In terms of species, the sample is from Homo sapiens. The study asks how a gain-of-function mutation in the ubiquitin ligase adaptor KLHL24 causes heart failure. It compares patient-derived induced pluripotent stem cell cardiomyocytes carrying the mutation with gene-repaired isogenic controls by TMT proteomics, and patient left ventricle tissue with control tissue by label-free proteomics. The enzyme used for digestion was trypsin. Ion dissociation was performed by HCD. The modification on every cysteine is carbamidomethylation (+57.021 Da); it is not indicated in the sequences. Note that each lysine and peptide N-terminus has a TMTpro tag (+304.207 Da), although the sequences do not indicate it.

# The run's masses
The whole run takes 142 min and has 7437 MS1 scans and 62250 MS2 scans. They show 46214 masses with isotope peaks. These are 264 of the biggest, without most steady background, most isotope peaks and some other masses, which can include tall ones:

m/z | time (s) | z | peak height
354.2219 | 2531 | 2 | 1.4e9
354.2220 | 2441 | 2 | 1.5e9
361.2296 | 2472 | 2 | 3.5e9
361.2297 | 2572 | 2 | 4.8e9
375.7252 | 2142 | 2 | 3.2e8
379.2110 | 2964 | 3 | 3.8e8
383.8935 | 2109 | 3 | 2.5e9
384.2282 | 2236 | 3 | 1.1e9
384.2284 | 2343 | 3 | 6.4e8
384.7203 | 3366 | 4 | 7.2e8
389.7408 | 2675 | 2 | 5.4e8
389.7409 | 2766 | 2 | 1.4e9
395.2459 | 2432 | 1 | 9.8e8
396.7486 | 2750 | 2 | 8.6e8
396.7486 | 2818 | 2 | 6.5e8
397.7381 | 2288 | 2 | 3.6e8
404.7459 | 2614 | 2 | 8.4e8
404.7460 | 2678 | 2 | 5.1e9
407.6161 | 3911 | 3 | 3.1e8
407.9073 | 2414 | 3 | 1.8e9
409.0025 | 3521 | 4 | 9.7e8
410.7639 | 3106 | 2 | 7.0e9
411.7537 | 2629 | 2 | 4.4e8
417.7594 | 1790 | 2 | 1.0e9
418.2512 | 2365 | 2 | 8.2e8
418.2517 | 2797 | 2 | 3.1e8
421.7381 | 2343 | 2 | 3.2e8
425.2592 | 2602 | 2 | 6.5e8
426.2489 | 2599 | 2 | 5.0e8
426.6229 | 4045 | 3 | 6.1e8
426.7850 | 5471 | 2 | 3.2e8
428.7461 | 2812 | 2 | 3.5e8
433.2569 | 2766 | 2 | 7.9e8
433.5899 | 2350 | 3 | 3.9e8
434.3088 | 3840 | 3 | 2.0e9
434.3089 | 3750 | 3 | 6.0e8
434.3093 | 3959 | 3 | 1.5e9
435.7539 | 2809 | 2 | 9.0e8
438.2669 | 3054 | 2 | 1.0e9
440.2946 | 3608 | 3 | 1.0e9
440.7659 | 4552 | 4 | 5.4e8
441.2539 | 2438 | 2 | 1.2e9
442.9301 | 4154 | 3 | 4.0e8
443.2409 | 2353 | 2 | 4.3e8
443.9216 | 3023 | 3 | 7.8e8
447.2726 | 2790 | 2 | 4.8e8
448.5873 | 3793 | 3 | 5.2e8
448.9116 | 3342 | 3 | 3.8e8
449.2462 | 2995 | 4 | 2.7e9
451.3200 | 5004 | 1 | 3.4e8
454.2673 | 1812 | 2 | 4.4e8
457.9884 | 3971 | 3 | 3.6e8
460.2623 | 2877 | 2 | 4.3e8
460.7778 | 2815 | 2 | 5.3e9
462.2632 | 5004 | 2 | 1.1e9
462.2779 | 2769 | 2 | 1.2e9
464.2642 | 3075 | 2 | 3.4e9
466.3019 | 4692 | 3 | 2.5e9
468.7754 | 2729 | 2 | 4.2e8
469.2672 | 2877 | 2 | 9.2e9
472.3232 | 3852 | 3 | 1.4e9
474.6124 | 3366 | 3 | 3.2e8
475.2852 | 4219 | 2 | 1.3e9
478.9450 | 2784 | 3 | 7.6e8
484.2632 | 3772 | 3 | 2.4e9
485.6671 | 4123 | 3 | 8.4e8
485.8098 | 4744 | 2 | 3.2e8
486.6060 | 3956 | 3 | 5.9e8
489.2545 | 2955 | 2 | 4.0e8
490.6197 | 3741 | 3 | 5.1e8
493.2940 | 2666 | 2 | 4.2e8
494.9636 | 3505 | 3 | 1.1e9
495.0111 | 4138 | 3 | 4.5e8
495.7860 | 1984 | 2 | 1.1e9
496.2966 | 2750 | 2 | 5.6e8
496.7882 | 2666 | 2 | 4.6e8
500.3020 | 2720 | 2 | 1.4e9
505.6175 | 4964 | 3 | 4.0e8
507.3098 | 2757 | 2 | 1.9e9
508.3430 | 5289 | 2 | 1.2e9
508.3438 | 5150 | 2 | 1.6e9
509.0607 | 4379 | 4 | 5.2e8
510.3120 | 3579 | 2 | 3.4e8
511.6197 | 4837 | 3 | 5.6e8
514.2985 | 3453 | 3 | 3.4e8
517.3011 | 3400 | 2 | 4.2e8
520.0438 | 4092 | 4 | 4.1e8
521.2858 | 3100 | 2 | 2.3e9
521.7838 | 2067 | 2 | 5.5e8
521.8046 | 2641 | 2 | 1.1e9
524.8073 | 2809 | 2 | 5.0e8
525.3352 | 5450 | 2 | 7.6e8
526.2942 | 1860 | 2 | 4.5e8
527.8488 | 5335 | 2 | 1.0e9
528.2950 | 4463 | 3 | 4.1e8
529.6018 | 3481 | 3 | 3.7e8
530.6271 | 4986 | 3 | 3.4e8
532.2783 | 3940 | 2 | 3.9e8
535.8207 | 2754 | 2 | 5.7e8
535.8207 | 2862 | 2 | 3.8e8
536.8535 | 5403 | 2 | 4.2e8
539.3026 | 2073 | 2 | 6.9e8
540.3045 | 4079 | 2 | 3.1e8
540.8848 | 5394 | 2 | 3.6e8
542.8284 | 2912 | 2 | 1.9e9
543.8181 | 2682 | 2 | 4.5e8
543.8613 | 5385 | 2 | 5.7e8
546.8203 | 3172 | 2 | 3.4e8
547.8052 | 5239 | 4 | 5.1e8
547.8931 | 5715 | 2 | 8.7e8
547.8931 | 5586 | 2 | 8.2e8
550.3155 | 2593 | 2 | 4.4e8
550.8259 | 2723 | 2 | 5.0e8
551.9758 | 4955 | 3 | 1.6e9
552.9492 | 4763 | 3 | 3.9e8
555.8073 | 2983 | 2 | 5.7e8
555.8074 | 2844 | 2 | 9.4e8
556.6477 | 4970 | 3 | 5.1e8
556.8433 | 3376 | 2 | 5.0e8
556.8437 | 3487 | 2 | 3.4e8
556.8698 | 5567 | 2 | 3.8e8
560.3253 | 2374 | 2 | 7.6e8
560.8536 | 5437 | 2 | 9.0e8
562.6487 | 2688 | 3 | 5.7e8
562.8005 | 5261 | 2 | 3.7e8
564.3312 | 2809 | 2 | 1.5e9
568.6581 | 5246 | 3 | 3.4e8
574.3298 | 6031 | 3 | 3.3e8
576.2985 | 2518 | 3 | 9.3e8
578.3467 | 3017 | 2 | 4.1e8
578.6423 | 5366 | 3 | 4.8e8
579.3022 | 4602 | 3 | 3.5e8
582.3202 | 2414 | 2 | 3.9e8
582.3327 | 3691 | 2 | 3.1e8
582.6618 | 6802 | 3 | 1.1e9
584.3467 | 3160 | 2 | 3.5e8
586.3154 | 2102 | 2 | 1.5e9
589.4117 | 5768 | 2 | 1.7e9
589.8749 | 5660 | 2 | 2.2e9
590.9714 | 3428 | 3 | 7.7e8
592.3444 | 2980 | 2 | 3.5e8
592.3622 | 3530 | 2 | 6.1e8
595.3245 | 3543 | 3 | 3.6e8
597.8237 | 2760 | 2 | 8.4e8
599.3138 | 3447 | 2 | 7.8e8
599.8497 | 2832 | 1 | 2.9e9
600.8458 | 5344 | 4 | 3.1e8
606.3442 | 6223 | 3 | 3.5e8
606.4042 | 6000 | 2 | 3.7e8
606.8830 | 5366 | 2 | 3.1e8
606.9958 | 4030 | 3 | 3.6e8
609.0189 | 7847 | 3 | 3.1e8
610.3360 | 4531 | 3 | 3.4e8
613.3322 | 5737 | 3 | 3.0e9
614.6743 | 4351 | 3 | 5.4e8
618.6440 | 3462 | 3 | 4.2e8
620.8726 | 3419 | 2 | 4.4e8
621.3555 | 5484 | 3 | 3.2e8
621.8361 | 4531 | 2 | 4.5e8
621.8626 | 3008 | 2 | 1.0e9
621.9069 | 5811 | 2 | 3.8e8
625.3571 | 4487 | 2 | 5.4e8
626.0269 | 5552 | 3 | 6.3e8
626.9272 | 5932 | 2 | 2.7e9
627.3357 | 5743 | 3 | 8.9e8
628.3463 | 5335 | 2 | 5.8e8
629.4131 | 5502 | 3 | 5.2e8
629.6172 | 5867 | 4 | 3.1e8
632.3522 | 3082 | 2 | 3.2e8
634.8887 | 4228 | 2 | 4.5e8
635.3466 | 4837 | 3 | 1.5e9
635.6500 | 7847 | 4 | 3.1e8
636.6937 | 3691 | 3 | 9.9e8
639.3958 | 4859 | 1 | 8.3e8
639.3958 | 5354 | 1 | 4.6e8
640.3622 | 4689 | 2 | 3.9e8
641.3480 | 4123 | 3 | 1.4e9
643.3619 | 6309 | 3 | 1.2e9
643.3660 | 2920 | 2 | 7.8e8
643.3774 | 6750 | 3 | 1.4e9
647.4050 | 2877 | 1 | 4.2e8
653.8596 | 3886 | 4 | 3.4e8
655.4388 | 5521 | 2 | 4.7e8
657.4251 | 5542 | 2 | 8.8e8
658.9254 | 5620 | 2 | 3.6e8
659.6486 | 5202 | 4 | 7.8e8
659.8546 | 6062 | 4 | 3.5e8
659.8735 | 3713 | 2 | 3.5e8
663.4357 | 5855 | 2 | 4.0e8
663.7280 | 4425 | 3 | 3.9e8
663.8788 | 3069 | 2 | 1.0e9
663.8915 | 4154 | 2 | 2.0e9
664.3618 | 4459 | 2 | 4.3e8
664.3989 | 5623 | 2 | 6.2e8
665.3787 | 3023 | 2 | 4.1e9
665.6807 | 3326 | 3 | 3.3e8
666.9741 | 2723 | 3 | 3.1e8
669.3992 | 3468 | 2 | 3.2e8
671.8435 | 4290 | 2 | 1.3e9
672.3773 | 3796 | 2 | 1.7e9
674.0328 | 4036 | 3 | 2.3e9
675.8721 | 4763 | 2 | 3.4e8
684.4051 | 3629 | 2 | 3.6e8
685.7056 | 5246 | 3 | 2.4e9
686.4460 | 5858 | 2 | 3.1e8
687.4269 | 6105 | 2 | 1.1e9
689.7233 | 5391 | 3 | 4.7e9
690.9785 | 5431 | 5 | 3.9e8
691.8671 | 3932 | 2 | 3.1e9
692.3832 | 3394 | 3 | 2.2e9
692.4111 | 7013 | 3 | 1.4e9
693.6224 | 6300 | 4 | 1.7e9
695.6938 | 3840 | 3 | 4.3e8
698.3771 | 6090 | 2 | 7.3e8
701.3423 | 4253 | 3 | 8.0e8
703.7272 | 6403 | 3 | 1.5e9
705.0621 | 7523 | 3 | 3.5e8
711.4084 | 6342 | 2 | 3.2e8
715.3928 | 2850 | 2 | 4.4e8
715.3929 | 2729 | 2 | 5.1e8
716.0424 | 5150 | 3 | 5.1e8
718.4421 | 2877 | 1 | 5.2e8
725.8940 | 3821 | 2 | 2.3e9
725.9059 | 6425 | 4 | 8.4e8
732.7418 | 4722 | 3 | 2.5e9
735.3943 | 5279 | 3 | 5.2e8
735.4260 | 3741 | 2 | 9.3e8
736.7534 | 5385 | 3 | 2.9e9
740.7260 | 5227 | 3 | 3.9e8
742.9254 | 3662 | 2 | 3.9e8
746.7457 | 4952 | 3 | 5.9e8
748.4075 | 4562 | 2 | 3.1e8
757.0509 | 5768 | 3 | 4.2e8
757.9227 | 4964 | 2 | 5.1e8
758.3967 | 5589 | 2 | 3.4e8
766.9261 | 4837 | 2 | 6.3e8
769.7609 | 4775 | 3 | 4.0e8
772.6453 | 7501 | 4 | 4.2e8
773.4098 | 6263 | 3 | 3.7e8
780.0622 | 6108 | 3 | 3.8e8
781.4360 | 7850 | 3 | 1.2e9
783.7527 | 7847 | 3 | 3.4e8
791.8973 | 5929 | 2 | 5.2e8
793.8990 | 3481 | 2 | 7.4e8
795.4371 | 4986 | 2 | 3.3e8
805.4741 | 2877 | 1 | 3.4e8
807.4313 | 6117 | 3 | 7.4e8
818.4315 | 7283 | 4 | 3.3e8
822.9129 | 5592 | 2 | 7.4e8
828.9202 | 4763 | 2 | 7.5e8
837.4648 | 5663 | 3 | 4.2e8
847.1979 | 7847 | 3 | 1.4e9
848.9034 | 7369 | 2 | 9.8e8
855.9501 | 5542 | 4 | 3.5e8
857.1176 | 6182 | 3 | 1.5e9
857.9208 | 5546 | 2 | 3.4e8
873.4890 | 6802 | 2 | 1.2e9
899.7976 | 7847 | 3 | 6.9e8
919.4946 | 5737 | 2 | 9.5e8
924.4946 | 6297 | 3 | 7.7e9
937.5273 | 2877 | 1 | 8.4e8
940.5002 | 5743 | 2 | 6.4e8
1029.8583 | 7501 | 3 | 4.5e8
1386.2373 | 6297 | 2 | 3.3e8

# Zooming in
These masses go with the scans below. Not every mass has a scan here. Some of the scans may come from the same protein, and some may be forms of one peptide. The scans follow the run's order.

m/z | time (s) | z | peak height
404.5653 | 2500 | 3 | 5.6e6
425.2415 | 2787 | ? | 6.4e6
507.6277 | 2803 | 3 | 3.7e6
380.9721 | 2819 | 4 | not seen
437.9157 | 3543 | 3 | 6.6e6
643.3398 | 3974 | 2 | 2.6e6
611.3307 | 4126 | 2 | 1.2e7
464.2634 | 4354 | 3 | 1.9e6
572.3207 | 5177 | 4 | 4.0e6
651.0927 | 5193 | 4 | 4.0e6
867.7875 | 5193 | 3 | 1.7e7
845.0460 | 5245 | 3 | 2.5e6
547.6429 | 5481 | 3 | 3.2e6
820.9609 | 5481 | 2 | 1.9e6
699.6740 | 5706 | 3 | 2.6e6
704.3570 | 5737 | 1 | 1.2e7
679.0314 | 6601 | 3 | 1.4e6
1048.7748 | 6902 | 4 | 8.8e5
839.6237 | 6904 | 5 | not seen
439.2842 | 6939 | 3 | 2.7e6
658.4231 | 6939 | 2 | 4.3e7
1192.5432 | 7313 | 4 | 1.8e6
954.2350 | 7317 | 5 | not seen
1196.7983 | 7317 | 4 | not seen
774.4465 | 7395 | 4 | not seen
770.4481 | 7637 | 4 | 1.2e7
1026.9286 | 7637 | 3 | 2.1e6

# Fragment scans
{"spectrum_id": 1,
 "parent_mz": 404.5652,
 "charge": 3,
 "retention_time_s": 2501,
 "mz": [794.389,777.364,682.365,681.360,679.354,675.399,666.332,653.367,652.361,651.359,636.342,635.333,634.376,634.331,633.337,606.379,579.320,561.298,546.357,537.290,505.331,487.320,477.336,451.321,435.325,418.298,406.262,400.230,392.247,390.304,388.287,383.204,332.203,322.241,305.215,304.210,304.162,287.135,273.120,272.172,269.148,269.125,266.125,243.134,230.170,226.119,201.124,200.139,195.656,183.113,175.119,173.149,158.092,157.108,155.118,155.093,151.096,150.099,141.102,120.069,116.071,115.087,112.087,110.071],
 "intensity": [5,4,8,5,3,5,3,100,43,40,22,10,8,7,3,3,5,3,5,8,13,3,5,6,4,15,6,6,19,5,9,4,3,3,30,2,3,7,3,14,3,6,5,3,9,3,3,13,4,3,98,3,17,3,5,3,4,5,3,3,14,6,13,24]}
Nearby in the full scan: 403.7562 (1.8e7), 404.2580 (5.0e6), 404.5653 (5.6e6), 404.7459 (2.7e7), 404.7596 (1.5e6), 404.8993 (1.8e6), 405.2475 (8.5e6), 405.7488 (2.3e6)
Potential peptides:
1) IQEHQPR: 99%
Matched peaks: imm(H) at 110.071 | imm(R-NH3) at 112.087 | y1-H2O at 157.108 | y1-NH3 at 158.092 | y1 at 175.119 | y4++ at 269.148 | y2 at 272.172 | intact tag at 305.215 | y3-NH3 at 383.204 | a1 at 390.304 | y3 at 400.230 | b1 at 418.298 | y4 at 537.290 | b2 at 546.357 | y5 at 666.332 | b3 at 675.399 | y6-NH3 at 777.364 | y6 at 794.389

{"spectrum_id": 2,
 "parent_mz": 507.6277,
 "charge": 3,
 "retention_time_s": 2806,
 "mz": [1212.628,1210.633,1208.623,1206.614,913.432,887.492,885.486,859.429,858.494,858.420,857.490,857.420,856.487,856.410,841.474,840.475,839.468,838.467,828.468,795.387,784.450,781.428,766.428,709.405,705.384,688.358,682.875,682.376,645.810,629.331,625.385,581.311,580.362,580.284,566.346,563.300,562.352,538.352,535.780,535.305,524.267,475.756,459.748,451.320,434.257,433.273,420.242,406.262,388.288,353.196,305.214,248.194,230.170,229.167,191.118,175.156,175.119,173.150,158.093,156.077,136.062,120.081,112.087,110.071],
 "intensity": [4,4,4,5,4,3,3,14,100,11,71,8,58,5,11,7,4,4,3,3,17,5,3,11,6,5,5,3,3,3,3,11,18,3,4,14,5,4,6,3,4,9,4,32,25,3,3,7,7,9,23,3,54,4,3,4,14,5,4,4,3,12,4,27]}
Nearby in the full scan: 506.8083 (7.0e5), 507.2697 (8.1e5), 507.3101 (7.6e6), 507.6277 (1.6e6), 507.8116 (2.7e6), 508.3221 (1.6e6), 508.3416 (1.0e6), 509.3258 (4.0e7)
Potential peptides:
1) REDIHDK: 75%
Matched peaks: imm(H) at 110.071 | imm(R-NH3) at 112.087 | intact tag at 305.214 | b3++ at 353.196 | y1 at 451.320 | b6++ at 535.780 | y2 at 566.346 | b3-NH3 at 688.358 | b3 at 705.384

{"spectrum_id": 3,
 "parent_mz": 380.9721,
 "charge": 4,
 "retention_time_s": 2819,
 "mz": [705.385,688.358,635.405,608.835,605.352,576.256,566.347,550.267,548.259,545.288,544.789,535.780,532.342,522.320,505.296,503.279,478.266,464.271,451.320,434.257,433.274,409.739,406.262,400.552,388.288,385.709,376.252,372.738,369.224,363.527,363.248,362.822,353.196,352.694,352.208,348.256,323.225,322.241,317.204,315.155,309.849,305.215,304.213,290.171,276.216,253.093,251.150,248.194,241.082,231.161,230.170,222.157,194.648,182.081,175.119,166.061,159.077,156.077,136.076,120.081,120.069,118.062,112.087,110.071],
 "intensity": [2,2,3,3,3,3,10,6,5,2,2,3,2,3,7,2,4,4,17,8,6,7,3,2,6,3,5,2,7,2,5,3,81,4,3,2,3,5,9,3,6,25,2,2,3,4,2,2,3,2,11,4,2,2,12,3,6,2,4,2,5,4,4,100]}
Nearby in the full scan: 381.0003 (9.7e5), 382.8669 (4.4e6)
Potential peptides:
1) REDIHDK: 98%
Matched peaks: imm(H) at 110.071 | imm(R-NH3) at 112.087 | b1++ at 231.161 | internal-IH at 251.150 | internal-HD at 253.093 | intact tag at 305.215 | y3++ at 352.208 | b3++ at 353.196 | b4++ at 409.739 | y1 at 451.320 | b5++ at 478.266 | b6++ at 535.780 | y2 at 566.347 | b3-NH3 at 688.358 | b3 at 705.385

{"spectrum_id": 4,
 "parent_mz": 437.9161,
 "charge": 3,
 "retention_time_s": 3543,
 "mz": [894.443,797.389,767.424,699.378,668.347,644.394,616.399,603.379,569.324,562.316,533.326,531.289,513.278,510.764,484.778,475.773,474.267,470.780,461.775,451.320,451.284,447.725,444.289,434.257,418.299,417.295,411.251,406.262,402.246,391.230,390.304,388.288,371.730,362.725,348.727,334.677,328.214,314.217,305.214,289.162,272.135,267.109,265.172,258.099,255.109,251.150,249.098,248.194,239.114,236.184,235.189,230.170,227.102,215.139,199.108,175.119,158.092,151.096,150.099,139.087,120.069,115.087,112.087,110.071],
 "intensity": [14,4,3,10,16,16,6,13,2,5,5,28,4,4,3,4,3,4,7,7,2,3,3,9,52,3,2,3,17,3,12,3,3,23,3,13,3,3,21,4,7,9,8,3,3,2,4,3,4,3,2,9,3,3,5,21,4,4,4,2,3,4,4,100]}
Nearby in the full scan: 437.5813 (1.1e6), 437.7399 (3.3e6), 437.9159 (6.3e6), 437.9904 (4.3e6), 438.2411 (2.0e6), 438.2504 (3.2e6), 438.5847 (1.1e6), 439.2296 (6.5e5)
Potential peptides:
1) LPEHEINR: 99%
Matched peaks: imm(H) at 110.071 | imm(R-NH3) at 112.087 | y1-NH3 at 158.092 | y1 at 175.119 | internal-PE-CO at 199.108 | internal-PE at 227.102 | internal-EH-CO at 239.114 | internal-EH-H2O at 249.098 | internal-EH at 267.109 | y2-NH3 at 272.135 | y2 at 289.162 | intact tag at 305.214 | y5++ at 334.677 | a1 at 390.304 | b4++ at 391.230 | y3 at 402.246 | b1 at 418.299 | y7++ at 447.725 | y4-H2O at 513.278 | y4 at 531.289 | a3 at 616.399 | b3 at 644.394 | y5 at 668.347 | y6 at 797.389 | y7 at 894.443

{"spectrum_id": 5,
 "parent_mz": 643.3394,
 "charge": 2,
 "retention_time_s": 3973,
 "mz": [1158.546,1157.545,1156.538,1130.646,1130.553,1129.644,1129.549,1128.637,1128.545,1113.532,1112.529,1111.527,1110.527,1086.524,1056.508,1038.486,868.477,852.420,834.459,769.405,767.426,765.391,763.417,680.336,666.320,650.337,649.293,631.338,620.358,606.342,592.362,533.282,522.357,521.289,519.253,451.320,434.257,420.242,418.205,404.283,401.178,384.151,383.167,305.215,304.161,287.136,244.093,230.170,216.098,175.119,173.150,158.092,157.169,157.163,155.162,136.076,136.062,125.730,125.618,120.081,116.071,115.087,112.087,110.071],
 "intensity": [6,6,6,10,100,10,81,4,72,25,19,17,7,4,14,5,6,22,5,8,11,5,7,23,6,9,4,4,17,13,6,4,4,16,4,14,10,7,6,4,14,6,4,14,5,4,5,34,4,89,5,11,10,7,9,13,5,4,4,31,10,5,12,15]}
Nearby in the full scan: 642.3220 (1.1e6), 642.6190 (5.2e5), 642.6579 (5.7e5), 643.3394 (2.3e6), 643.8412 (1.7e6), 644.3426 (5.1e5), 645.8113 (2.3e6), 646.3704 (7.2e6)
Potential peptides:
1) ESVFTNER: 99%
Matched peaks: imm(R-NH3) at 112.087 | imm(F) at 120.081 | y1-NH3 at 158.092 | y1 at 175.119 | y2-NH3 at 287.136 | y2 at 304.161 | intact tag at 305.215 | y3-NH3 at 401.178 | y3 at 418.205 | b1 at 434.257 | y4 at 519.253 | b2 at 521.289 | a3 at 592.362 | b3 at 620.358 | y5-NH3 at 649.293 | y5 at 666.320 | y6 at 765.391 | b4 at 767.426 | y7 at 852.420 | b5 at 868.477

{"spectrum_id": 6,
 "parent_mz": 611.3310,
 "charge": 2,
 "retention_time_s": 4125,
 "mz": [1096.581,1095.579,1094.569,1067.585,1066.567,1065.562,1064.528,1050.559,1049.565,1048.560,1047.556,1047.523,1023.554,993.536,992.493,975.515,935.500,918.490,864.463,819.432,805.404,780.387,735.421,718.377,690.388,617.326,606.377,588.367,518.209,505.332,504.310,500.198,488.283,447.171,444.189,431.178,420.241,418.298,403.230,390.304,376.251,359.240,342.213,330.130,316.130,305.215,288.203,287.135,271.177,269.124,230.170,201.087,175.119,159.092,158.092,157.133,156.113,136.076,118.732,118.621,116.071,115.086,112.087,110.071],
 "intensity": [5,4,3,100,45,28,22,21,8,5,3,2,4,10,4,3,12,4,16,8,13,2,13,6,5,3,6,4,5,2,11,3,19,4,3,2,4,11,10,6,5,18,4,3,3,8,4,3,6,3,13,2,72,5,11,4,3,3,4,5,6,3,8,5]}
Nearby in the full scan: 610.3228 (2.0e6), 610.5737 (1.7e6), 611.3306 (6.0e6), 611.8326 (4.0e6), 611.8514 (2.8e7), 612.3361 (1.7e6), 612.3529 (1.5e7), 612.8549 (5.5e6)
Potential peptides:
1) AQWEVER: 98%
Matched peaks: imm(R-NH3) at 112.087 | y1-NH3 at 158.092 | imm(W) at 159.092 | y1 at 175.119 | y2-NH3 at 287.135 | intact tag at 305.215 | b1 at 376.251 | y3 at 403.230 | internal-QWE at 444.189 | b2 at 504.310 | b3 at 690.388 | b4 at 819.432
Apparently also in the isolation window: ISTEEAIR [z=2] - y2 at 288.203 | y3 at 359.240 | y4 at 488.283 | b2 at 505.332 | b3 at 606.377 | y5 at 617.326 | y6 at 718.377 | b4 at 735.421 | y7 at 805.404 | b5 at 864.463 | b6 at 935.500

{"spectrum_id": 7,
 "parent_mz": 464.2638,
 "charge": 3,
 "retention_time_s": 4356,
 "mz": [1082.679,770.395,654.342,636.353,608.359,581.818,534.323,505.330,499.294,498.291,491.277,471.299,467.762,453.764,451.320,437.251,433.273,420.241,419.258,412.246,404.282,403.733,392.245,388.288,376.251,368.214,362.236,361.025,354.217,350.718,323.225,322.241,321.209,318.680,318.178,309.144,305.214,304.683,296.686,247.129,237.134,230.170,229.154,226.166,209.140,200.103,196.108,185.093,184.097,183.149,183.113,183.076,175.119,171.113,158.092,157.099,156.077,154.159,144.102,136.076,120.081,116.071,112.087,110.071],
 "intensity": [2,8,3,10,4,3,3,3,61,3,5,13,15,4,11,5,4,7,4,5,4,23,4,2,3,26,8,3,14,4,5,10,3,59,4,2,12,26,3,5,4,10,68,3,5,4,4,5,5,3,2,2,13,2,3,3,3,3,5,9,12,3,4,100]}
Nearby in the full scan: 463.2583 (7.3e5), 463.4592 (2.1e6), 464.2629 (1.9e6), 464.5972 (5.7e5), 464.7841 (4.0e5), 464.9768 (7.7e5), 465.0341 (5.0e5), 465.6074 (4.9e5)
Potential peptides:
1) GHHVAQLDPL: 99%
Matched peaks: imm(H) at 110.071 | internal-VA at 171.113 | internal-AQ at 200.103 | internal-HV-CO at 209.140 | y2 at 229.154 | internal-HV at 237.134 | intact tag at 305.214 | b3++ at 318.680 | b1 at 362.236 | b4++ at 368.214 | b5++ at 403.733 | b6++ at 467.762 | a2 at 471.299 | b2 at 499.294 | b8++ at 581.818 | a3 at 608.359 | b3 at 636.353

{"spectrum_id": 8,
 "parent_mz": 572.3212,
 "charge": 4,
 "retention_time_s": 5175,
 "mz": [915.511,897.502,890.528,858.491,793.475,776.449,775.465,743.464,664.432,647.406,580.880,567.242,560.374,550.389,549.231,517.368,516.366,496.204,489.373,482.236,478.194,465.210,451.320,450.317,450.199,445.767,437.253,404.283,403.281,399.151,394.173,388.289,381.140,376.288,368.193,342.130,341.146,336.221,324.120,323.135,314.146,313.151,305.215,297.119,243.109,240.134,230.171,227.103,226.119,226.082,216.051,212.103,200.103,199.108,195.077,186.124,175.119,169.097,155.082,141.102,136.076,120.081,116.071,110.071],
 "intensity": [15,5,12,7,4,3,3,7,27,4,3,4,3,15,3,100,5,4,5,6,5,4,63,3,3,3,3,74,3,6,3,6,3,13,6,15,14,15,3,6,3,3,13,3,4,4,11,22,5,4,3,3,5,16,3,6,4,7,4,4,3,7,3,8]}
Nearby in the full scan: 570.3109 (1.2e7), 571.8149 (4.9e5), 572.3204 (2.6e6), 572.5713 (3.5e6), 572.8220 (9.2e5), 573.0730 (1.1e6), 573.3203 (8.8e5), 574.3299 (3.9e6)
Potential peptides:
1) VIPEDGPAAQNPENVK: 99%
Matched peaks: internal-PA-CO at 141.102 | internal-GP at 155.082 | internal-PA at 169.097 | internal-PE-CO at 199.108 | internal-AQ at 200.103 | internal-NP at 212.103 | internal-GPA at 226.119 | internal-PE at 227.103 | internal-PAA at 240.134 | internal-QN at 243.109 | intact tag at 305.215 | internal-AQN at 314.146 | internal-NPE-H2O at 323.135 | internal-PED-H2O at 324.120 | internal-NPE at 341.146 | internal-PED at 342.130 | internal-PAAQ at 368.193 | a1 at 376.288 | internal-PEDG at 399.151 | b1 at 404.283 | y5-NH3++ at 437.253 | y5++ at 445.767 | y1 at 451.320 | internal-PAAQN at 482.236 | a2 at 489.373 | internal-PEDGP at 496.204 | b2 at 517.368 | y2 at 550.389 | internal-PEDGPA at 567.242 | y3-NH3 at 647.406 | y3 at 664.432 | b4 at 743.464 | y4-H2O at 775.465 | y4-NH3 at 776.449 | y4 at 793.475 | b5 at 858.491 | y5 at 890.528 | b6-H2O at 897.502 | b6 at 915.511

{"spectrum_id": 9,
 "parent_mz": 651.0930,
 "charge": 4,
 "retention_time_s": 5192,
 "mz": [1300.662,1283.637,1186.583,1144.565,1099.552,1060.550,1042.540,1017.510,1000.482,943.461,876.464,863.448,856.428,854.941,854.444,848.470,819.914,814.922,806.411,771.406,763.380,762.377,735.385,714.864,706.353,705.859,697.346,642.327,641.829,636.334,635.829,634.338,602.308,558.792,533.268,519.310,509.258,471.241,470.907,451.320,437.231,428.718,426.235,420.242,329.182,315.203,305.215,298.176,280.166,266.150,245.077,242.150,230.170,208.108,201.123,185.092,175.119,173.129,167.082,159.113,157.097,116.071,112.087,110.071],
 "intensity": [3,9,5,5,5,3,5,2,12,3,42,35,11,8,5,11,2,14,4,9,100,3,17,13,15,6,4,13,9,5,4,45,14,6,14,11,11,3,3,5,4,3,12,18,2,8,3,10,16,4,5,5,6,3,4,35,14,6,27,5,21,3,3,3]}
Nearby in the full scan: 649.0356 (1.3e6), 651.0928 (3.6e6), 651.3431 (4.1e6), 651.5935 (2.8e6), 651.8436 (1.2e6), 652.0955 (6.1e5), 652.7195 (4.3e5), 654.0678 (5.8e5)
Potential peptides:
1) DVDELPSLQPSVGSPSRPSSSR: 99%
Matched peaks: imm(R-NH3) at 112.087 | internal-VG at 157.097 | internal-PS-H2O at 167.082 | internal-SL-CO at 173.129 | y1 at 175.119 | internal-PS at 185.092 | internal-SL at 201.123 | internal-LQ at 242.150 | internal-DE at 245.077 | internal-LPS-H2O at 280.166 | internal-LPS at 298.176 | intact tag at 305.215 | internal-SLQ at 329.182 | b1 at 420.242 | internal-PSLQ at 426.235 | y8-NH3++ at 428.718 | y8++ at 437.231 | y10++ at 509.258 | b2 at 519.310 | y5 at 533.268 | y11++ at 558.792 | y12++ at 602.308 | b3 at 634.338 | y13-H2O++ at 641.829 | y13-NH3++ at 642.327 | y14-H2O++ at 705.859 | y14-NH3++ at 706.353 | y14++ at 714.864 | a4 at 735.385 | b4 at 763.380 | y15++ at 771.406 | y16-NH3++ at 806.411 | y16++ at 814.922 | a5 at 848.470 | y17-H2O++ at 854.444 | y17-NH3++ at 854.941 | y8-NH3 at 856.428 | y17++ at 863.448 | b5 at 876.464 | y9-NH3 at 943.461 | y10-NH3 at 1000.482 | y10 at 1017.510 | b7-H2O at 1042.540 | b7 at 1060.550 | y11-NH3 at 1099.552 | y12-NH3 at 1186.583 | y13-NH3 at 1283.637 | y13 at 1300.662

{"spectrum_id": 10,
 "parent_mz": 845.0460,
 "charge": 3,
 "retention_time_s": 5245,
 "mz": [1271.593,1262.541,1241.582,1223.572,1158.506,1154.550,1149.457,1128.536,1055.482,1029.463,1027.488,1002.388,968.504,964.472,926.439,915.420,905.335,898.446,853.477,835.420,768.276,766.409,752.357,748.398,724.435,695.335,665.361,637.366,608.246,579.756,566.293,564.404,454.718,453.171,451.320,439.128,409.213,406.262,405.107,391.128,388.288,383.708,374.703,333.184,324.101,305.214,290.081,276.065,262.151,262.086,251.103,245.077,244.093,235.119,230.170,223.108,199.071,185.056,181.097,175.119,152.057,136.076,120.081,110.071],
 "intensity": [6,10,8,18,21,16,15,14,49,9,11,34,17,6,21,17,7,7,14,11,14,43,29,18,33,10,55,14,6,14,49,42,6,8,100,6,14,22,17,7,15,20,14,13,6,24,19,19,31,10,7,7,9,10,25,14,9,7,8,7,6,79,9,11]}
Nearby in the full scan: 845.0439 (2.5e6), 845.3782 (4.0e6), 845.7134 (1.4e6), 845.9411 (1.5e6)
Potential peptides:
1) TCEGYNEIIFPHCACDSR: 99%
Matched peaks: imm(H) at 110.071 | imm(F) at 120.081 | imm(Y) at 136.076 | y1 at 175.119 | y2 at 262.151 | intact tag at 305.214 | b1 at 406.262 | y7++ at 453.171 | b2 at 566.293 | y5 at 608.246 | b3 at 695.335 | b4 at 752.357 | y6 at 768.276 | y7 at 905.335 | b5 at 915.420 | y8 at 1002.388 | b6 at 1029.463 | y9 at 1149.457 | b7 at 1158.506 | y10 at 1262.541 | b8 at 1271.593

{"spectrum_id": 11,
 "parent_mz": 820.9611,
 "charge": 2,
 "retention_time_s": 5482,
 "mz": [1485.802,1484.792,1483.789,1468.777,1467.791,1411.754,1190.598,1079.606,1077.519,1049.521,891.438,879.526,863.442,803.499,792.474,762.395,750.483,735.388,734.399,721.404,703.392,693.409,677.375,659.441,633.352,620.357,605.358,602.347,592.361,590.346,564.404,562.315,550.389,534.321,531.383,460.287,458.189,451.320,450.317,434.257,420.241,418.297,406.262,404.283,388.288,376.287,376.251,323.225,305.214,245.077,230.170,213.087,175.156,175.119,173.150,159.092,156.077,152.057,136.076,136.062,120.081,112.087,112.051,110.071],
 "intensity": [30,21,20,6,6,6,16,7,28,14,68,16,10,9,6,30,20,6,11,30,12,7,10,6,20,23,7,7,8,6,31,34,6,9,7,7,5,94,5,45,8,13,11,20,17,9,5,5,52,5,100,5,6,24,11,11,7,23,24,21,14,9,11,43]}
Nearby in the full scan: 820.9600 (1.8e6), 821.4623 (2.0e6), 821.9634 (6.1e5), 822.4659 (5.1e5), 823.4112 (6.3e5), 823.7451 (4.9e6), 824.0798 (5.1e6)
Potential peptides:
1) EQAEEWLK: 99%
Matched peaks: imm(W) at 159.092 | intact tag at 305.214 | a1 at 406.262 | b1 at 434.257 | y1 at 451.320 | internal-QAEE at 458.189 | a2 at 534.321 | b2 at 562.315 | y2 at 564.404 | a3 at 605.358 | b3 at 633.352 | a4 at 734.399 | y3 at 750.483 | b4 at 762.395 | a5 at 863.442 | y4 at 879.526 | b5 at 891.438 | a6 at 1049.521 | b6 at 1077.519 | y6 at 1079.606 | b7 at 1190.598

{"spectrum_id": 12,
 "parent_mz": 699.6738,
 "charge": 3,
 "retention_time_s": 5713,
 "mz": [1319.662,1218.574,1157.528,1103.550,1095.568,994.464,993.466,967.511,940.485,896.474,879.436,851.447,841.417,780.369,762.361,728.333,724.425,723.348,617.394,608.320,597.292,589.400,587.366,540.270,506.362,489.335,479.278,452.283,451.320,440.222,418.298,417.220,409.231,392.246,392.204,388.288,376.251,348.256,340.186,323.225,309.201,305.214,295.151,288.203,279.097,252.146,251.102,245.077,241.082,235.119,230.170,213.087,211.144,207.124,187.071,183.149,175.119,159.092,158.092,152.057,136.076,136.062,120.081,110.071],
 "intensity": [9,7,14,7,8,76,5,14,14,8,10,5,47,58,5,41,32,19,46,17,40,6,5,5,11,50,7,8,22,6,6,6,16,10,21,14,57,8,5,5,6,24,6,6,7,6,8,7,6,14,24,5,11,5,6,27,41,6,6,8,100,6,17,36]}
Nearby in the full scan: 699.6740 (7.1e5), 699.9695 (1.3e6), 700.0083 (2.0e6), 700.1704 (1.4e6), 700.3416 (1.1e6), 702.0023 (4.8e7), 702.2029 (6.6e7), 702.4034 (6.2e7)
Potential peptides:
1) SSEN[+0.9840]GVDYVIMGMPHR: 99%
Matched peaks: imm(H) at 110.071 | imm(Y) at 136.076 | y1-NH3 at 158.092 | y1 at 175.119 | internal-PH-CO at 207.124 | internal-PH at 235.119 | internal-EN[+0.9840] at 245.077 | internal-DY-CO at 251.102 | internal-DY at 279.097 | y2-NH3 at 295.151 | intact tag at 305.214 | y3-NH3 at 392.204 | b1 at 392.246 | y3 at 409.231 | b2 at 479.278 | y4 at 540.270 | y5 at 597.292 | b3 at 608.320 | b4 at 723.348 | y6 at 728.333 | b5-H2O at 762.361 | b5 at 780.369 | y7 at 841.417 | a6 at 851.447 | b6 at 879.436 | y8 at 940.485 | b7 at 994.464 | y9 at 1103.550 | b8 at 1157.528 | y10 at 1218.574

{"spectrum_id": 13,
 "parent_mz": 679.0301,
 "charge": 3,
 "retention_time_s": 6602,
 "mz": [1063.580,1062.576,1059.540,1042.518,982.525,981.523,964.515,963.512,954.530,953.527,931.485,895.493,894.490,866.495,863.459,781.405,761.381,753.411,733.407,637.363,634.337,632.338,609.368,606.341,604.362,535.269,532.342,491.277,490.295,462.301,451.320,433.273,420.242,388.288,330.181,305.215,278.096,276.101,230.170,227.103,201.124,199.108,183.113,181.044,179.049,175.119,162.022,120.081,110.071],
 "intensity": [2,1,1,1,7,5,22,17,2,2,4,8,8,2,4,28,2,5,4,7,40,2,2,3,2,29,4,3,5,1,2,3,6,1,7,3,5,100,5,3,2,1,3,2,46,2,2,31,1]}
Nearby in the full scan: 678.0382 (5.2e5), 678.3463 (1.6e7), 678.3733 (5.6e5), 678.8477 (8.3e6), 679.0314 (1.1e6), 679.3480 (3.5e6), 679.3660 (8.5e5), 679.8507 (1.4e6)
Potential peptides:
1) GQFPELQGLEQEVTR: 90%
Matched peaks: imm(F) at 120.081 | y1 at 175.119 | intact tag at 305.215 | a2 at 462.301 | b2 at 490.295 | a3 at 609.368 | y5 at 632.338 | b3 at 637.363 | y6 at 761.381 | b5 at 863.459 | y8 at 931.485 | y9-NH3 at 1042.518 | y9 at 1059.540

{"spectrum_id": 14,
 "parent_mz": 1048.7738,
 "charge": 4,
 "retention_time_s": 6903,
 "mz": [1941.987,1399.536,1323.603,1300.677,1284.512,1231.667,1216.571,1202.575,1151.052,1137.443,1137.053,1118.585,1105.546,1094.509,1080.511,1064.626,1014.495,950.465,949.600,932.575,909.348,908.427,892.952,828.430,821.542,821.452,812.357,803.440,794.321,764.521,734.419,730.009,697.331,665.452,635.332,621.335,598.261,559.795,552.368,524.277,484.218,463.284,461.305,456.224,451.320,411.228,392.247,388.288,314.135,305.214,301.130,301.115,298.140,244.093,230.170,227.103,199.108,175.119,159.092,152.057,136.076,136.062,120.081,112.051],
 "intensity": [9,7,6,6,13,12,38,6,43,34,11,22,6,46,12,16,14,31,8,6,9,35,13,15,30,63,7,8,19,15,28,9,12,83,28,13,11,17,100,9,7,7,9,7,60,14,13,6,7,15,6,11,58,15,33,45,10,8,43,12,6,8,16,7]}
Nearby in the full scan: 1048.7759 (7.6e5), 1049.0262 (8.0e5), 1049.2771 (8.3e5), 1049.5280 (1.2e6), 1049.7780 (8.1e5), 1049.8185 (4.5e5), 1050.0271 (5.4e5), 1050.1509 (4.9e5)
Potential peptides:
1) SAGDGTDWEKEDQCLMPEAWNVDQGVITK: 99%
Matched peaks: imm(W) at 159.092 | internal-PE-CO at 199.108 | internal-PE at 227.103 | internal-DQ at 244.093 | internal-PEA at 298.140 | internal-DQG at 301.115 | internal-WN at 301.130 | intact tag at 305.214 | b1 at 392.247 | y1 at 451.320 | b2 at 463.284 | internal-PEAW at 484.218 | y2 at 552.368 | internal-PEAWN at 598.261 | b4 at 635.332 | y3 at 665.452 | internal-PEAWNV at 697.331 | y4 at 764.521 | y5 at 821.542 | b10++ at 828.430 | b11++ at 892.952 | b7 at 908.427 | y6-NH3 at 932.575 | y6 at 949.600 | b12++ at 950.465 | b13++ at 1014.495 | y7 at 1064.626 | b8 at 1094.509 | b15++ at 1151.052 | b16++ at 1216.571
Apparently also in the isolation window: GVCISPEAIVTADGADFPMDSSNGNCR [z=3] - y1 at 175.119 | b2 at 461.305 | b3 at 621.335 | b4 at 734.419 | y7 at 794.321 | b5 at 821.452 | y8 at 909.348 | b8 at 1118.585 | y10 at 1137.443 | b9 at 1231.667 | y11 at 1284.512 | y12 at 1399.536

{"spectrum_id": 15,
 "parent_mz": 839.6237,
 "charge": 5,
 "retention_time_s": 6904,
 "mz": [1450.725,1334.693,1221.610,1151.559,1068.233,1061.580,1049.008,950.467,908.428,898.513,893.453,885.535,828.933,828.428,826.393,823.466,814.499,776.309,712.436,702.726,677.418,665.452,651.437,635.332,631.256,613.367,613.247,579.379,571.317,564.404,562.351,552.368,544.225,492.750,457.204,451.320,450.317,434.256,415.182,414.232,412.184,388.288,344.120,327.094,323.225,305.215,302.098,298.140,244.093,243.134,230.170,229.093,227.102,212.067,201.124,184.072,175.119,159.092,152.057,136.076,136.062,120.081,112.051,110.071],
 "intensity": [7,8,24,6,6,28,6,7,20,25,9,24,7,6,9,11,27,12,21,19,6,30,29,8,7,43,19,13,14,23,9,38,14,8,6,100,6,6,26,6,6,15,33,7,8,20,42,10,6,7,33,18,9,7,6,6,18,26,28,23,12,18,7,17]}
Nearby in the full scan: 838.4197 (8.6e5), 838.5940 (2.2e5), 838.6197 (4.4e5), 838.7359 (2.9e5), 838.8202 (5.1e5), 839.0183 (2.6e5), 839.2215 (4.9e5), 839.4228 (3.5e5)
Potential peptides:
1) SAGDGTDWEKEDQCLMPEAWNVDQGVITK as its M+2 isotope: 90%
Matched peaks: imm(W) at 159.092 | internal-AGD at 244.093 | internal-PEA at 298.140 | intact tag at 305.215 | y1 at 451.320 | internal-NVDQ at 457.204 | y2 at 552.368 | b4 at 635.332 | y3 at 665.452 | b10++ at 828.428 | b10++ iso1 at 828.933 | b7 at 908.428 | b12++ at 950.467

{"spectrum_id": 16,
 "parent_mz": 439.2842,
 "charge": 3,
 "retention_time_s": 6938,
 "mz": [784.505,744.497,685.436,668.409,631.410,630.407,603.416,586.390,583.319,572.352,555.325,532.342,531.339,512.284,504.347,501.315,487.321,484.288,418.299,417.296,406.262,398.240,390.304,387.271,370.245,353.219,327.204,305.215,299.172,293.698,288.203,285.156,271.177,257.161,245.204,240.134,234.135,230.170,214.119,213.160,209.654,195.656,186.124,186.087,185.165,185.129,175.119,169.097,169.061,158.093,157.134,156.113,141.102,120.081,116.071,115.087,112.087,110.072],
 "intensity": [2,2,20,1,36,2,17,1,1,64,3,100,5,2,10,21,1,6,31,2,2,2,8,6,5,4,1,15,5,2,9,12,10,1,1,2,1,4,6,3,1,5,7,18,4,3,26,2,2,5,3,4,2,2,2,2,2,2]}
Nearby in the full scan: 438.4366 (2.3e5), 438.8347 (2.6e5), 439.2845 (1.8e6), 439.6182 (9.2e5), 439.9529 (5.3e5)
Potential peptides:
1) LNVLANVIR: 99%
Matched peaks: imm(R-NH3) at 112.087 | internal-LA-CO at 157.134 | y1-NH3 at 158.093 | y1 at 175.119 | internal-LA at 185.129 | internal-VL-CO at 185.165 | internal-AN at 186.087 | internal-NV-CO at 186.124 | internal-VL at 213.160 | internal-NV at 214.119 | y2-NH3 at 271.177 | internal-ANV at 285.156 | y2 at 288.203 | internal-LAN at 299.172 | intact tag at 305.215 | internal-NVL at 327.204 | y3-NH3 at 370.245 | y3 at 387.271 | a1 at 390.304 | internal-NVLA at 398.240 | b1 at 418.299 | y4-NH3 at 484.288 | y4 at 501.315 | a2 at 504.347 | b2 at 532.342 | y5-NH3 at 555.325 | y5 at 572.352 | a3 at 603.416 | b3 at 631.410 | y6-NH3 at 668.409 | y6 at 685.436 | b4 at 744.497 | y7 at 784.505

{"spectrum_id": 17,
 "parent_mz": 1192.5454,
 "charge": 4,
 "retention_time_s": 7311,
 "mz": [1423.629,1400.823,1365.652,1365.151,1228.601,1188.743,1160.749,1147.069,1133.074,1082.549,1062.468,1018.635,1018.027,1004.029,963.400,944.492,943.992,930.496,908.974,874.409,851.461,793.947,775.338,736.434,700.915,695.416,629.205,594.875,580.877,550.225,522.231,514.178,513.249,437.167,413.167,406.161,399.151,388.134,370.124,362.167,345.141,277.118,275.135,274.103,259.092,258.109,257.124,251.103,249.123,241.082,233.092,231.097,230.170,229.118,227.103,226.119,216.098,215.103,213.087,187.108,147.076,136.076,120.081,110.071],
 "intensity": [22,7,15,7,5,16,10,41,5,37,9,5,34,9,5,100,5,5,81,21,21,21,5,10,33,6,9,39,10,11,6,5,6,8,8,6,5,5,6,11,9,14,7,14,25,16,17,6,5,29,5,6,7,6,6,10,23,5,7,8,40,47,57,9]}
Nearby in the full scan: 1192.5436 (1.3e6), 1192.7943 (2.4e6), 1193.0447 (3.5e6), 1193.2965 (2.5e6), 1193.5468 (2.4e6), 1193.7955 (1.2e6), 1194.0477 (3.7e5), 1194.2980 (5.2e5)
Potential peptides:
1) SFRPLLGLPDADDDAFEEYSADVEEEEPEADHPQMGVSQQ: 90%
Matched peaks: imm(H) at 110.071 | imm(F) at 120.081 | imm(Y) at 136.076 | y1 at 147.076 | internal-VS at 187.108 | internal-PD at 213.087 | internal-DV at 215.103 | internal-SQ at 216.098 | internal-PQ at 226.119 | internal-EP at 227.103 | internal-VE at 229.118 | internal-EE-CO at 231.097 | internal-YS-H2O at 233.092 | internal-EE-H2O at 241.082 | internal-FE-CO at 249.123 | internal-YS at 251.103 | y2-H2O at 257.124 | y2-NH3 at 258.109 | internal-EE at 259.092 | internal-SAD at 274.103 | y2 at 275.135 | internal-FE at 277.118 | y3-NH3 at 345.141 | y3 at 362.167 | internal-EEE-H2O at 370.124 | internal-EEE at 388.134 | internal-PDAD at 399.151 | internal-FEE at 406.161 | internal-PEAD at 413.167 | internal-YSAD at 437.167 | internal-PQMGV at 513.249 | internal-PDADD at 514.178 | internal-PEADH at 550.225 | b8++ at 594.875 | internal-PDADDD at 629.205 | b3 at 695.416 | b10++ at 700.915 | b11++ at 736.434 | b12++ at 793.947 | b13++ at 851.461 | y8 at 874.409 | b14++ at 908.974 | b15++ at 944.492 | b16++ at 1018.027 | b6 at 1018.635 | b17++ at 1082.549 | b18++ at 1147.069 | a8 at 1160.749 | b8 at 1188.743 | b19++ at 1228.601 | b22++ at 1365.151 | b22++ iso1 at 1365.652 | b10 at 1400.823 | y13 at 1423.629

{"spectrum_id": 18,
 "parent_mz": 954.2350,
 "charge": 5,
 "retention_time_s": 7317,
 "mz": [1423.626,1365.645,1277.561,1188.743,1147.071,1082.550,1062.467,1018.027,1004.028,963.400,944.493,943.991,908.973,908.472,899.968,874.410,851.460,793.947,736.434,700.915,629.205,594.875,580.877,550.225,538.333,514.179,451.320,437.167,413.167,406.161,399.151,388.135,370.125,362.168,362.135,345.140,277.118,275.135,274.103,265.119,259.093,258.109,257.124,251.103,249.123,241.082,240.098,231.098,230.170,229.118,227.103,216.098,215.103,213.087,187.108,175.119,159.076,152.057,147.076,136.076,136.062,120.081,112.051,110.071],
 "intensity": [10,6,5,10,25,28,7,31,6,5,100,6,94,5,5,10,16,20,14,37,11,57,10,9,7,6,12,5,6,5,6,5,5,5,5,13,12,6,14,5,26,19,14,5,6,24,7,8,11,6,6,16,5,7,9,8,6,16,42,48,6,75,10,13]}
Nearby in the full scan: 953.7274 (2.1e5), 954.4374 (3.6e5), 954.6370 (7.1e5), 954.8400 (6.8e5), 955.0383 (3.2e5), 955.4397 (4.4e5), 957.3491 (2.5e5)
Same neutral mass as scan 17, at another charge and at about the same time. Shared peaks include that scan's b16++, b17++, b18++, y1, y2, y3, y8 and y13.
Potential peptides:
1) SFRPLLGLPDADDDAFEEYSADVEEEEPEADHPQMGVSQQ: 90%
Matched peaks: imm(H) at 110.071 | imm(F) at 120.081 | imm(Y) at 136.076 | y1 at 147.076 | internal-SA at 159.076 | internal-VS at 187.108 | internal-PD at 213.087 | internal-DV at 215.103 | internal-SQ at 216.098 | internal-EP at 227.103 | internal-VE at 229.118 | internal-EE-CO at 231.098 | internal-EE-H2O at 241.082 | internal-FE-CO at 249.123 | internal-YS at 251.103 | y2-H2O at 257.124 | y2-NH3 at 258.109 | internal-EE at 259.093 | internal-SAD at 274.103 | y2 at 275.135 | internal-FE at 277.118 | y3-NH3 at 345.140 | y3 at 362.168 | internal-EEE-H2O at 370.125 | internal-EEE at 388.135 | internal-PDAD at 399.151 | internal-FEE at 406.161 | internal-PEAD at 413.167 | internal-YSAD at 437.167 | internal-PDADD at 514.179 | b7++ at 538.333 | internal-PEADH at 550.225 | b8++ at 594.875 | internal-PDADDD at 629.205 | b10++ at 700.915 | b11++ at 736.434 | b12++ at 793.947 | b13++ at 851.460 | y8 at 874.410 | b14-H2O++ at 899.968 | b14++ at 908.973 | b15++ at 944.493 | b16++ at 1018.027 | b17++ at 1082.550 | b18++ at 1147.071 | b8 at 1188.743 | y13 at 1423.626

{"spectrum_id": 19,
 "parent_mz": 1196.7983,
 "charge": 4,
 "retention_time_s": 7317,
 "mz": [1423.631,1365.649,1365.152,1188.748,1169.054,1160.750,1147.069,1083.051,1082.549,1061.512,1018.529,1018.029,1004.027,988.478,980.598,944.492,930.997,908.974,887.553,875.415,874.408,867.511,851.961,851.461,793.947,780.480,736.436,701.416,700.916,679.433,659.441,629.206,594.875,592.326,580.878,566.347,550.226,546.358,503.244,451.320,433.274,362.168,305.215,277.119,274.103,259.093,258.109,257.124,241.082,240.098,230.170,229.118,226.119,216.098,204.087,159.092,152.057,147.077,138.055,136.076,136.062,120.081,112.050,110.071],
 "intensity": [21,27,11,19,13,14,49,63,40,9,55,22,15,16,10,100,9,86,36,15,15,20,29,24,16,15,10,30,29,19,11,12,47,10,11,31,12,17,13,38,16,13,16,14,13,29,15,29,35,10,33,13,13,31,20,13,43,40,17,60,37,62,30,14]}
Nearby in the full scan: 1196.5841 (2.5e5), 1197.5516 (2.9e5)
Potential peptides:
1) SFRPLLGLPDADDDAFEEYSADVEEEEP[+15.9949]EADHPQMGVSQQ as its M+1 isotope: 65%
2) SFRPLLGLPDADDDAFEEYSADVEEEEPEADHPQM[+15.9949]GVSQQ as its M+1 isotope: 10%
3) SFRPLLGLPDADDDAFEEYSADVEEEEPEADH[+15.9949]PQMGVSQQ as its M+1 isotope: 10%
Matched peaks, taking the likeliest candidate: imm(H) at 110.071 | imm(F) at 120.081 | imm(Y) at 136.076 | y1 at 147.077 | internal-SQ at 216.098 | internal-PQ at 226.119 | internal-VE at 229.118 | internal-EE-H2O at 241.082 | y2-H2O at 257.124 | y2-NH3 at 258.109 | internal-EE at 259.093 | internal-SAD at 274.103 | internal-FE at 277.119 | intact tag at 305.215 | y3 at 362.168 | b8++ at 594.875 | internal-PDADDD at 629.206 | b10++ at 700.916 | b10++ iso1 at 701.416 | b11++ at 736.436 | b12++ at 793.947 | b13++ at 851.461 | b13++ iso1 at 851.961 | y8 at 874.408 | y8 iso1 at 875.415 | b14++ at 908.974 | b15++ at 944.492 | b16++ at 1018.029 | b16++ iso1 at 1018.529 | b17++ at 1082.549 | b17++ iso1 at 1083.051 | b18++ at 1147.069 | a8 at 1160.750 | b8 at 1188.748 | b22++ at 1365.152 | b22++ iso1 at 1365.649

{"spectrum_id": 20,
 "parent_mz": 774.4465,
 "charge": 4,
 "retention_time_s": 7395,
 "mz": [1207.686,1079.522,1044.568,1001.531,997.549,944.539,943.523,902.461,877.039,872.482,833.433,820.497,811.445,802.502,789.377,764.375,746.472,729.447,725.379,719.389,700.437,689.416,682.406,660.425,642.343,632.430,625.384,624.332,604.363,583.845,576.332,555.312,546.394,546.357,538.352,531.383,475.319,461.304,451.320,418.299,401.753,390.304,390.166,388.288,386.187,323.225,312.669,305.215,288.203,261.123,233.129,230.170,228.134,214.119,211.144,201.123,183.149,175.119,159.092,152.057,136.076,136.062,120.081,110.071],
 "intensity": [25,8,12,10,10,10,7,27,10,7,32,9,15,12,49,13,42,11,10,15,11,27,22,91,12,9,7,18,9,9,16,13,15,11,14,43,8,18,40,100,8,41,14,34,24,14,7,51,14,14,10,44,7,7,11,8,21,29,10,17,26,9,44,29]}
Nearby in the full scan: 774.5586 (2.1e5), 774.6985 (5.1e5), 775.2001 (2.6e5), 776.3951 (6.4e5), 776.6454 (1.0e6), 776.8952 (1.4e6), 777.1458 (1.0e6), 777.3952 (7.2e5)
Potential peptides:
1) SYSM[+15.9949]IVNNLLKPISVEGSSK: 99%
Matched peaks: imm(Y) at 136.076 | intact tag at 305.215 | y1 at 451.320 | y2 at 538.352 | b2 at 555.312 | b3-H2O at 624.332 | y3 at 625.384 | b3 at 642.343 | y4 at 682.406 | b4-CH4SO at 725.379 | b4 at 789.377 | y5 at 811.445 | y10++ at 820.497 | y11++ at 877.039 | b5 at 902.461 | b11++ at 944.539 | y7 at 997.549 | b6 at 1001.531 | y9 at 1207.686

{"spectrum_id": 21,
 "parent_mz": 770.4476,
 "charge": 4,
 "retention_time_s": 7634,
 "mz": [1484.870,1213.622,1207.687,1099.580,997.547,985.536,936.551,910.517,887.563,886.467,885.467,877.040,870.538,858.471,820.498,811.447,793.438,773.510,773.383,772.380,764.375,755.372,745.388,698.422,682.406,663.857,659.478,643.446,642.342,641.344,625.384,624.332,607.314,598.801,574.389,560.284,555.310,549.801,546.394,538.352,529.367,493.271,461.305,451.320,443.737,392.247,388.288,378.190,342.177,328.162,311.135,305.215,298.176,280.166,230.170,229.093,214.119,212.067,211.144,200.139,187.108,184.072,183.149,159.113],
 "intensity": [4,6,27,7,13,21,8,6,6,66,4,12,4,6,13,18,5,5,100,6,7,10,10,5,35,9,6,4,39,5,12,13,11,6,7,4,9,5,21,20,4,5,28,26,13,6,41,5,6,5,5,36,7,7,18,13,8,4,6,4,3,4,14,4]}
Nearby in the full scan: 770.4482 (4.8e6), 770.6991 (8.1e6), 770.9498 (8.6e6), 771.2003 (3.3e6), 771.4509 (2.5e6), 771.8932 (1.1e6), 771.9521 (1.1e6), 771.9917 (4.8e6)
Relative to scan 20, the neutral mass is about 16.00 Da lighter. Shared peaks include scan 20's y2, y3, y4, y5, y7, y9, y10++ and y11++. Moved by the same mass, divided by the ion's charge: scan 20's b4 to 773.383, b5 to 886.467, b6 to 985.536, b11++ to 936.551.
Potential peptides:
1) SYSMIVNNLLKPISVEGSSK: 99%
Matched peaks: internal-SV-CO at 159.113 | internal-PI-CO at 183.149 | internal-SV at 187.108 | internal-PI at 211.144 | internal-VN at 214.119 | internal-NN at 229.093 | internal-PIS-H2O at 280.166 | internal-PIS at 298.176 | intact tag at 305.215 | internal-VNN at 328.162 | internal-NNL at 342.177 | b1 at 392.247 | y1 at 451.320 | y2 at 538.352 | internal-LK at 546.394 | b2 at 555.310 | b3-H2O at 624.332 | y3 at 625.384 | b3 at 642.342 | internal-LKP at 643.446 | internal-LLK at 659.478 | y4 at 682.406 | a4 at 745.388 | b4-H2O at 755.372 | b4 at 773.383 | y5-H2O at 793.438 | y5 at 811.447 | y10++ at 820.498 | a5 at 858.471 | y11++ at 877.040 | b5 at 886.467 | y6 at 910.517 | b11++ at 936.551 | b6 at 985.536 | y7 at 997.547 | b7 at 1099.580 | y9 at 1207.687 | b8 at 1213.622

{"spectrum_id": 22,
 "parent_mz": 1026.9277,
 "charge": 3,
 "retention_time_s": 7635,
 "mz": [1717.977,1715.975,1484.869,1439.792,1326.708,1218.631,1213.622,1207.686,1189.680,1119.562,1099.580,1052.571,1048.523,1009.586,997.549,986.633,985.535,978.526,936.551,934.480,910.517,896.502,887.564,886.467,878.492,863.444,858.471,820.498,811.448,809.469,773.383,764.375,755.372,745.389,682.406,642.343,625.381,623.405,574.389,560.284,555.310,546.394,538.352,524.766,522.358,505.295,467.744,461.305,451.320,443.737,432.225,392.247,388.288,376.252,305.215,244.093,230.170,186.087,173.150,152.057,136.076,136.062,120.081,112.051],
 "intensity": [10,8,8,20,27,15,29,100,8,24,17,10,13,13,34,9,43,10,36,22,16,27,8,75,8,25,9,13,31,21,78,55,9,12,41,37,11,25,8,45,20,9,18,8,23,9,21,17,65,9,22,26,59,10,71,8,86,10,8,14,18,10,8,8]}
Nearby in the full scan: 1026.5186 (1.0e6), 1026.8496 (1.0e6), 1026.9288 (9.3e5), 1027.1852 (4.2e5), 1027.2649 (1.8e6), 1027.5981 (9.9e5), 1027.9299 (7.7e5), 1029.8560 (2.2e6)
Same neutral mass as scan 21, at another charge and at about the same time. Recurring here: scan 21's y2, y3, y4, y5, y6, y7, y9 and y10++.
Potential peptides:
1) SYSMIVNNLLKPISVEGSSK: 99%
Matched peaks: imm(Y) at 136.076 | intact tag at 305.215 | b1 at 392.247 | y1 at 451.320 | y2 at 538.352 | internal-LK at 546.394 | b2 at 555.310 | y3 at 625.381 | b3 at 642.343 | y4 at 682.406 | a4 at 745.389 | b4-H2O at 755.372 | b4 at 773.383 | y5 at 811.448 | y10++ at 820.498 | a5 at 858.471 | b5 at 886.467 | y6 at 910.517 | b11++ at 936.551 | b6 at 985.535 | y7 at 997.549 | b7 at 1099.580 | y9-H2O at 1189.680 | y9 at 1207.686 | b8 at 1213.622 | b9 at 1326.708 | b10 at 1439.792

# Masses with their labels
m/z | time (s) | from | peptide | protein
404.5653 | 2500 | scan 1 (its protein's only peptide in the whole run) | IQEHQPR | SERINC3 (rests on one peptide)
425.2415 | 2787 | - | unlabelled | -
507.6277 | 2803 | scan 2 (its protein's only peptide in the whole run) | REDIHDK (uncertain) | EMP2, if the peptide is right (rests on one peptide)
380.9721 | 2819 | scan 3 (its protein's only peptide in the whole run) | REDIHDK | EMP2 (rests on one peptide)
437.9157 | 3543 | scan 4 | LPEHEINR | STRN
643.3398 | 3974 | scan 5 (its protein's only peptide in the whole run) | ESVFTNER | BUD23 (rests on one peptide)
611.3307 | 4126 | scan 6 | AQWEVER | STRN
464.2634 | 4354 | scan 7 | GHHVAQLDPL | OGDH (or a close relative)
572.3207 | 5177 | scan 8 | VIPEDGPAAQNPENVK | OGDH
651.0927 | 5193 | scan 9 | DVDELPSLQPSVGSPSRPSSSR | STRN
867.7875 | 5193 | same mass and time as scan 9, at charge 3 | DVDELPSLQPSVGSPSRPSSSR | STRN
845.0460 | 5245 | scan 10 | TCEGYNEIIFPHCACDSR | SNX27
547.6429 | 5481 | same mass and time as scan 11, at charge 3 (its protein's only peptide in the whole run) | EQAEEWLK | AFAP1L1 (rests on one peptide)
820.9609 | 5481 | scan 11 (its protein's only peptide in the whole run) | EQAEEWLK | AFAP1L1 (rests on one peptide)
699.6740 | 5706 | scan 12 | SSEN[+0.9840]GVDYVIMGMPHR | OGDH
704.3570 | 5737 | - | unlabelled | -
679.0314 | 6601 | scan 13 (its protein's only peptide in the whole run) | GQFPELQGLEQEVTR | RIPOR1 (rests on one peptide)
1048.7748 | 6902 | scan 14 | SAGDGTDWEKEDQCLMPEAWNVDQGVITK | STRN
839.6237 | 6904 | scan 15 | SAGDGTDWEKEDQCLMPEAWNVDQGVITK as its M+2 isotope | STRN
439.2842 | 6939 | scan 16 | LNVLANVIR | OGDH (or a close relative)
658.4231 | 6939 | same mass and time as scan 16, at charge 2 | LNVLANVIR | OGDH (or a close relative)
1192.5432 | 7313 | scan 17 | SFRPLLGLPDADDDAFEEYSADVEEEEPEADHPQMGVSQQ | MTURN
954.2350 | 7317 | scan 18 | SFRPLLGLPDADDDAFEEYSADVEEEEPEADHPQMGVSQQ | MTURN
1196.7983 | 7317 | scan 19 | SFRPLLGLPDADDDAFEEYSADVEEEEP[+15.9949]EADHPQMGVSQQ as its M+1 isotope (site uncertain) | MTURN
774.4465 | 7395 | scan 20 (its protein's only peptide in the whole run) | SYSM[+15.9949]IVNNLLKPISVEGSSK | CACYBP (rests on one peptide)
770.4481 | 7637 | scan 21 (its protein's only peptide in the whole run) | SYSMIVNNLLKPISVEGSSK | CACYBP (rests on one peptide)
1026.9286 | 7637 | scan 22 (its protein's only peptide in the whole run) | SYSMIVNNLLKPISVEGSSK | CACYBP (rests on one peptide)

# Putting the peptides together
- Scans 4, 6, 9, 14 and 15: 4 peptides of Striatin (STRN, O43815). These scans cover residues 68-74, 303-331 and 363-392 of its 780 residues.
- Scans 7, 8, 12 and 16: 4 peptides of 2-oxoglutarate dehydrogenase complex component E1 (OGDH, Q02218). These scans cover residues 141-150, 297-312, 315-323 and 884-899 of its 1023 residues. 2 of the peptides could also come from a close relative.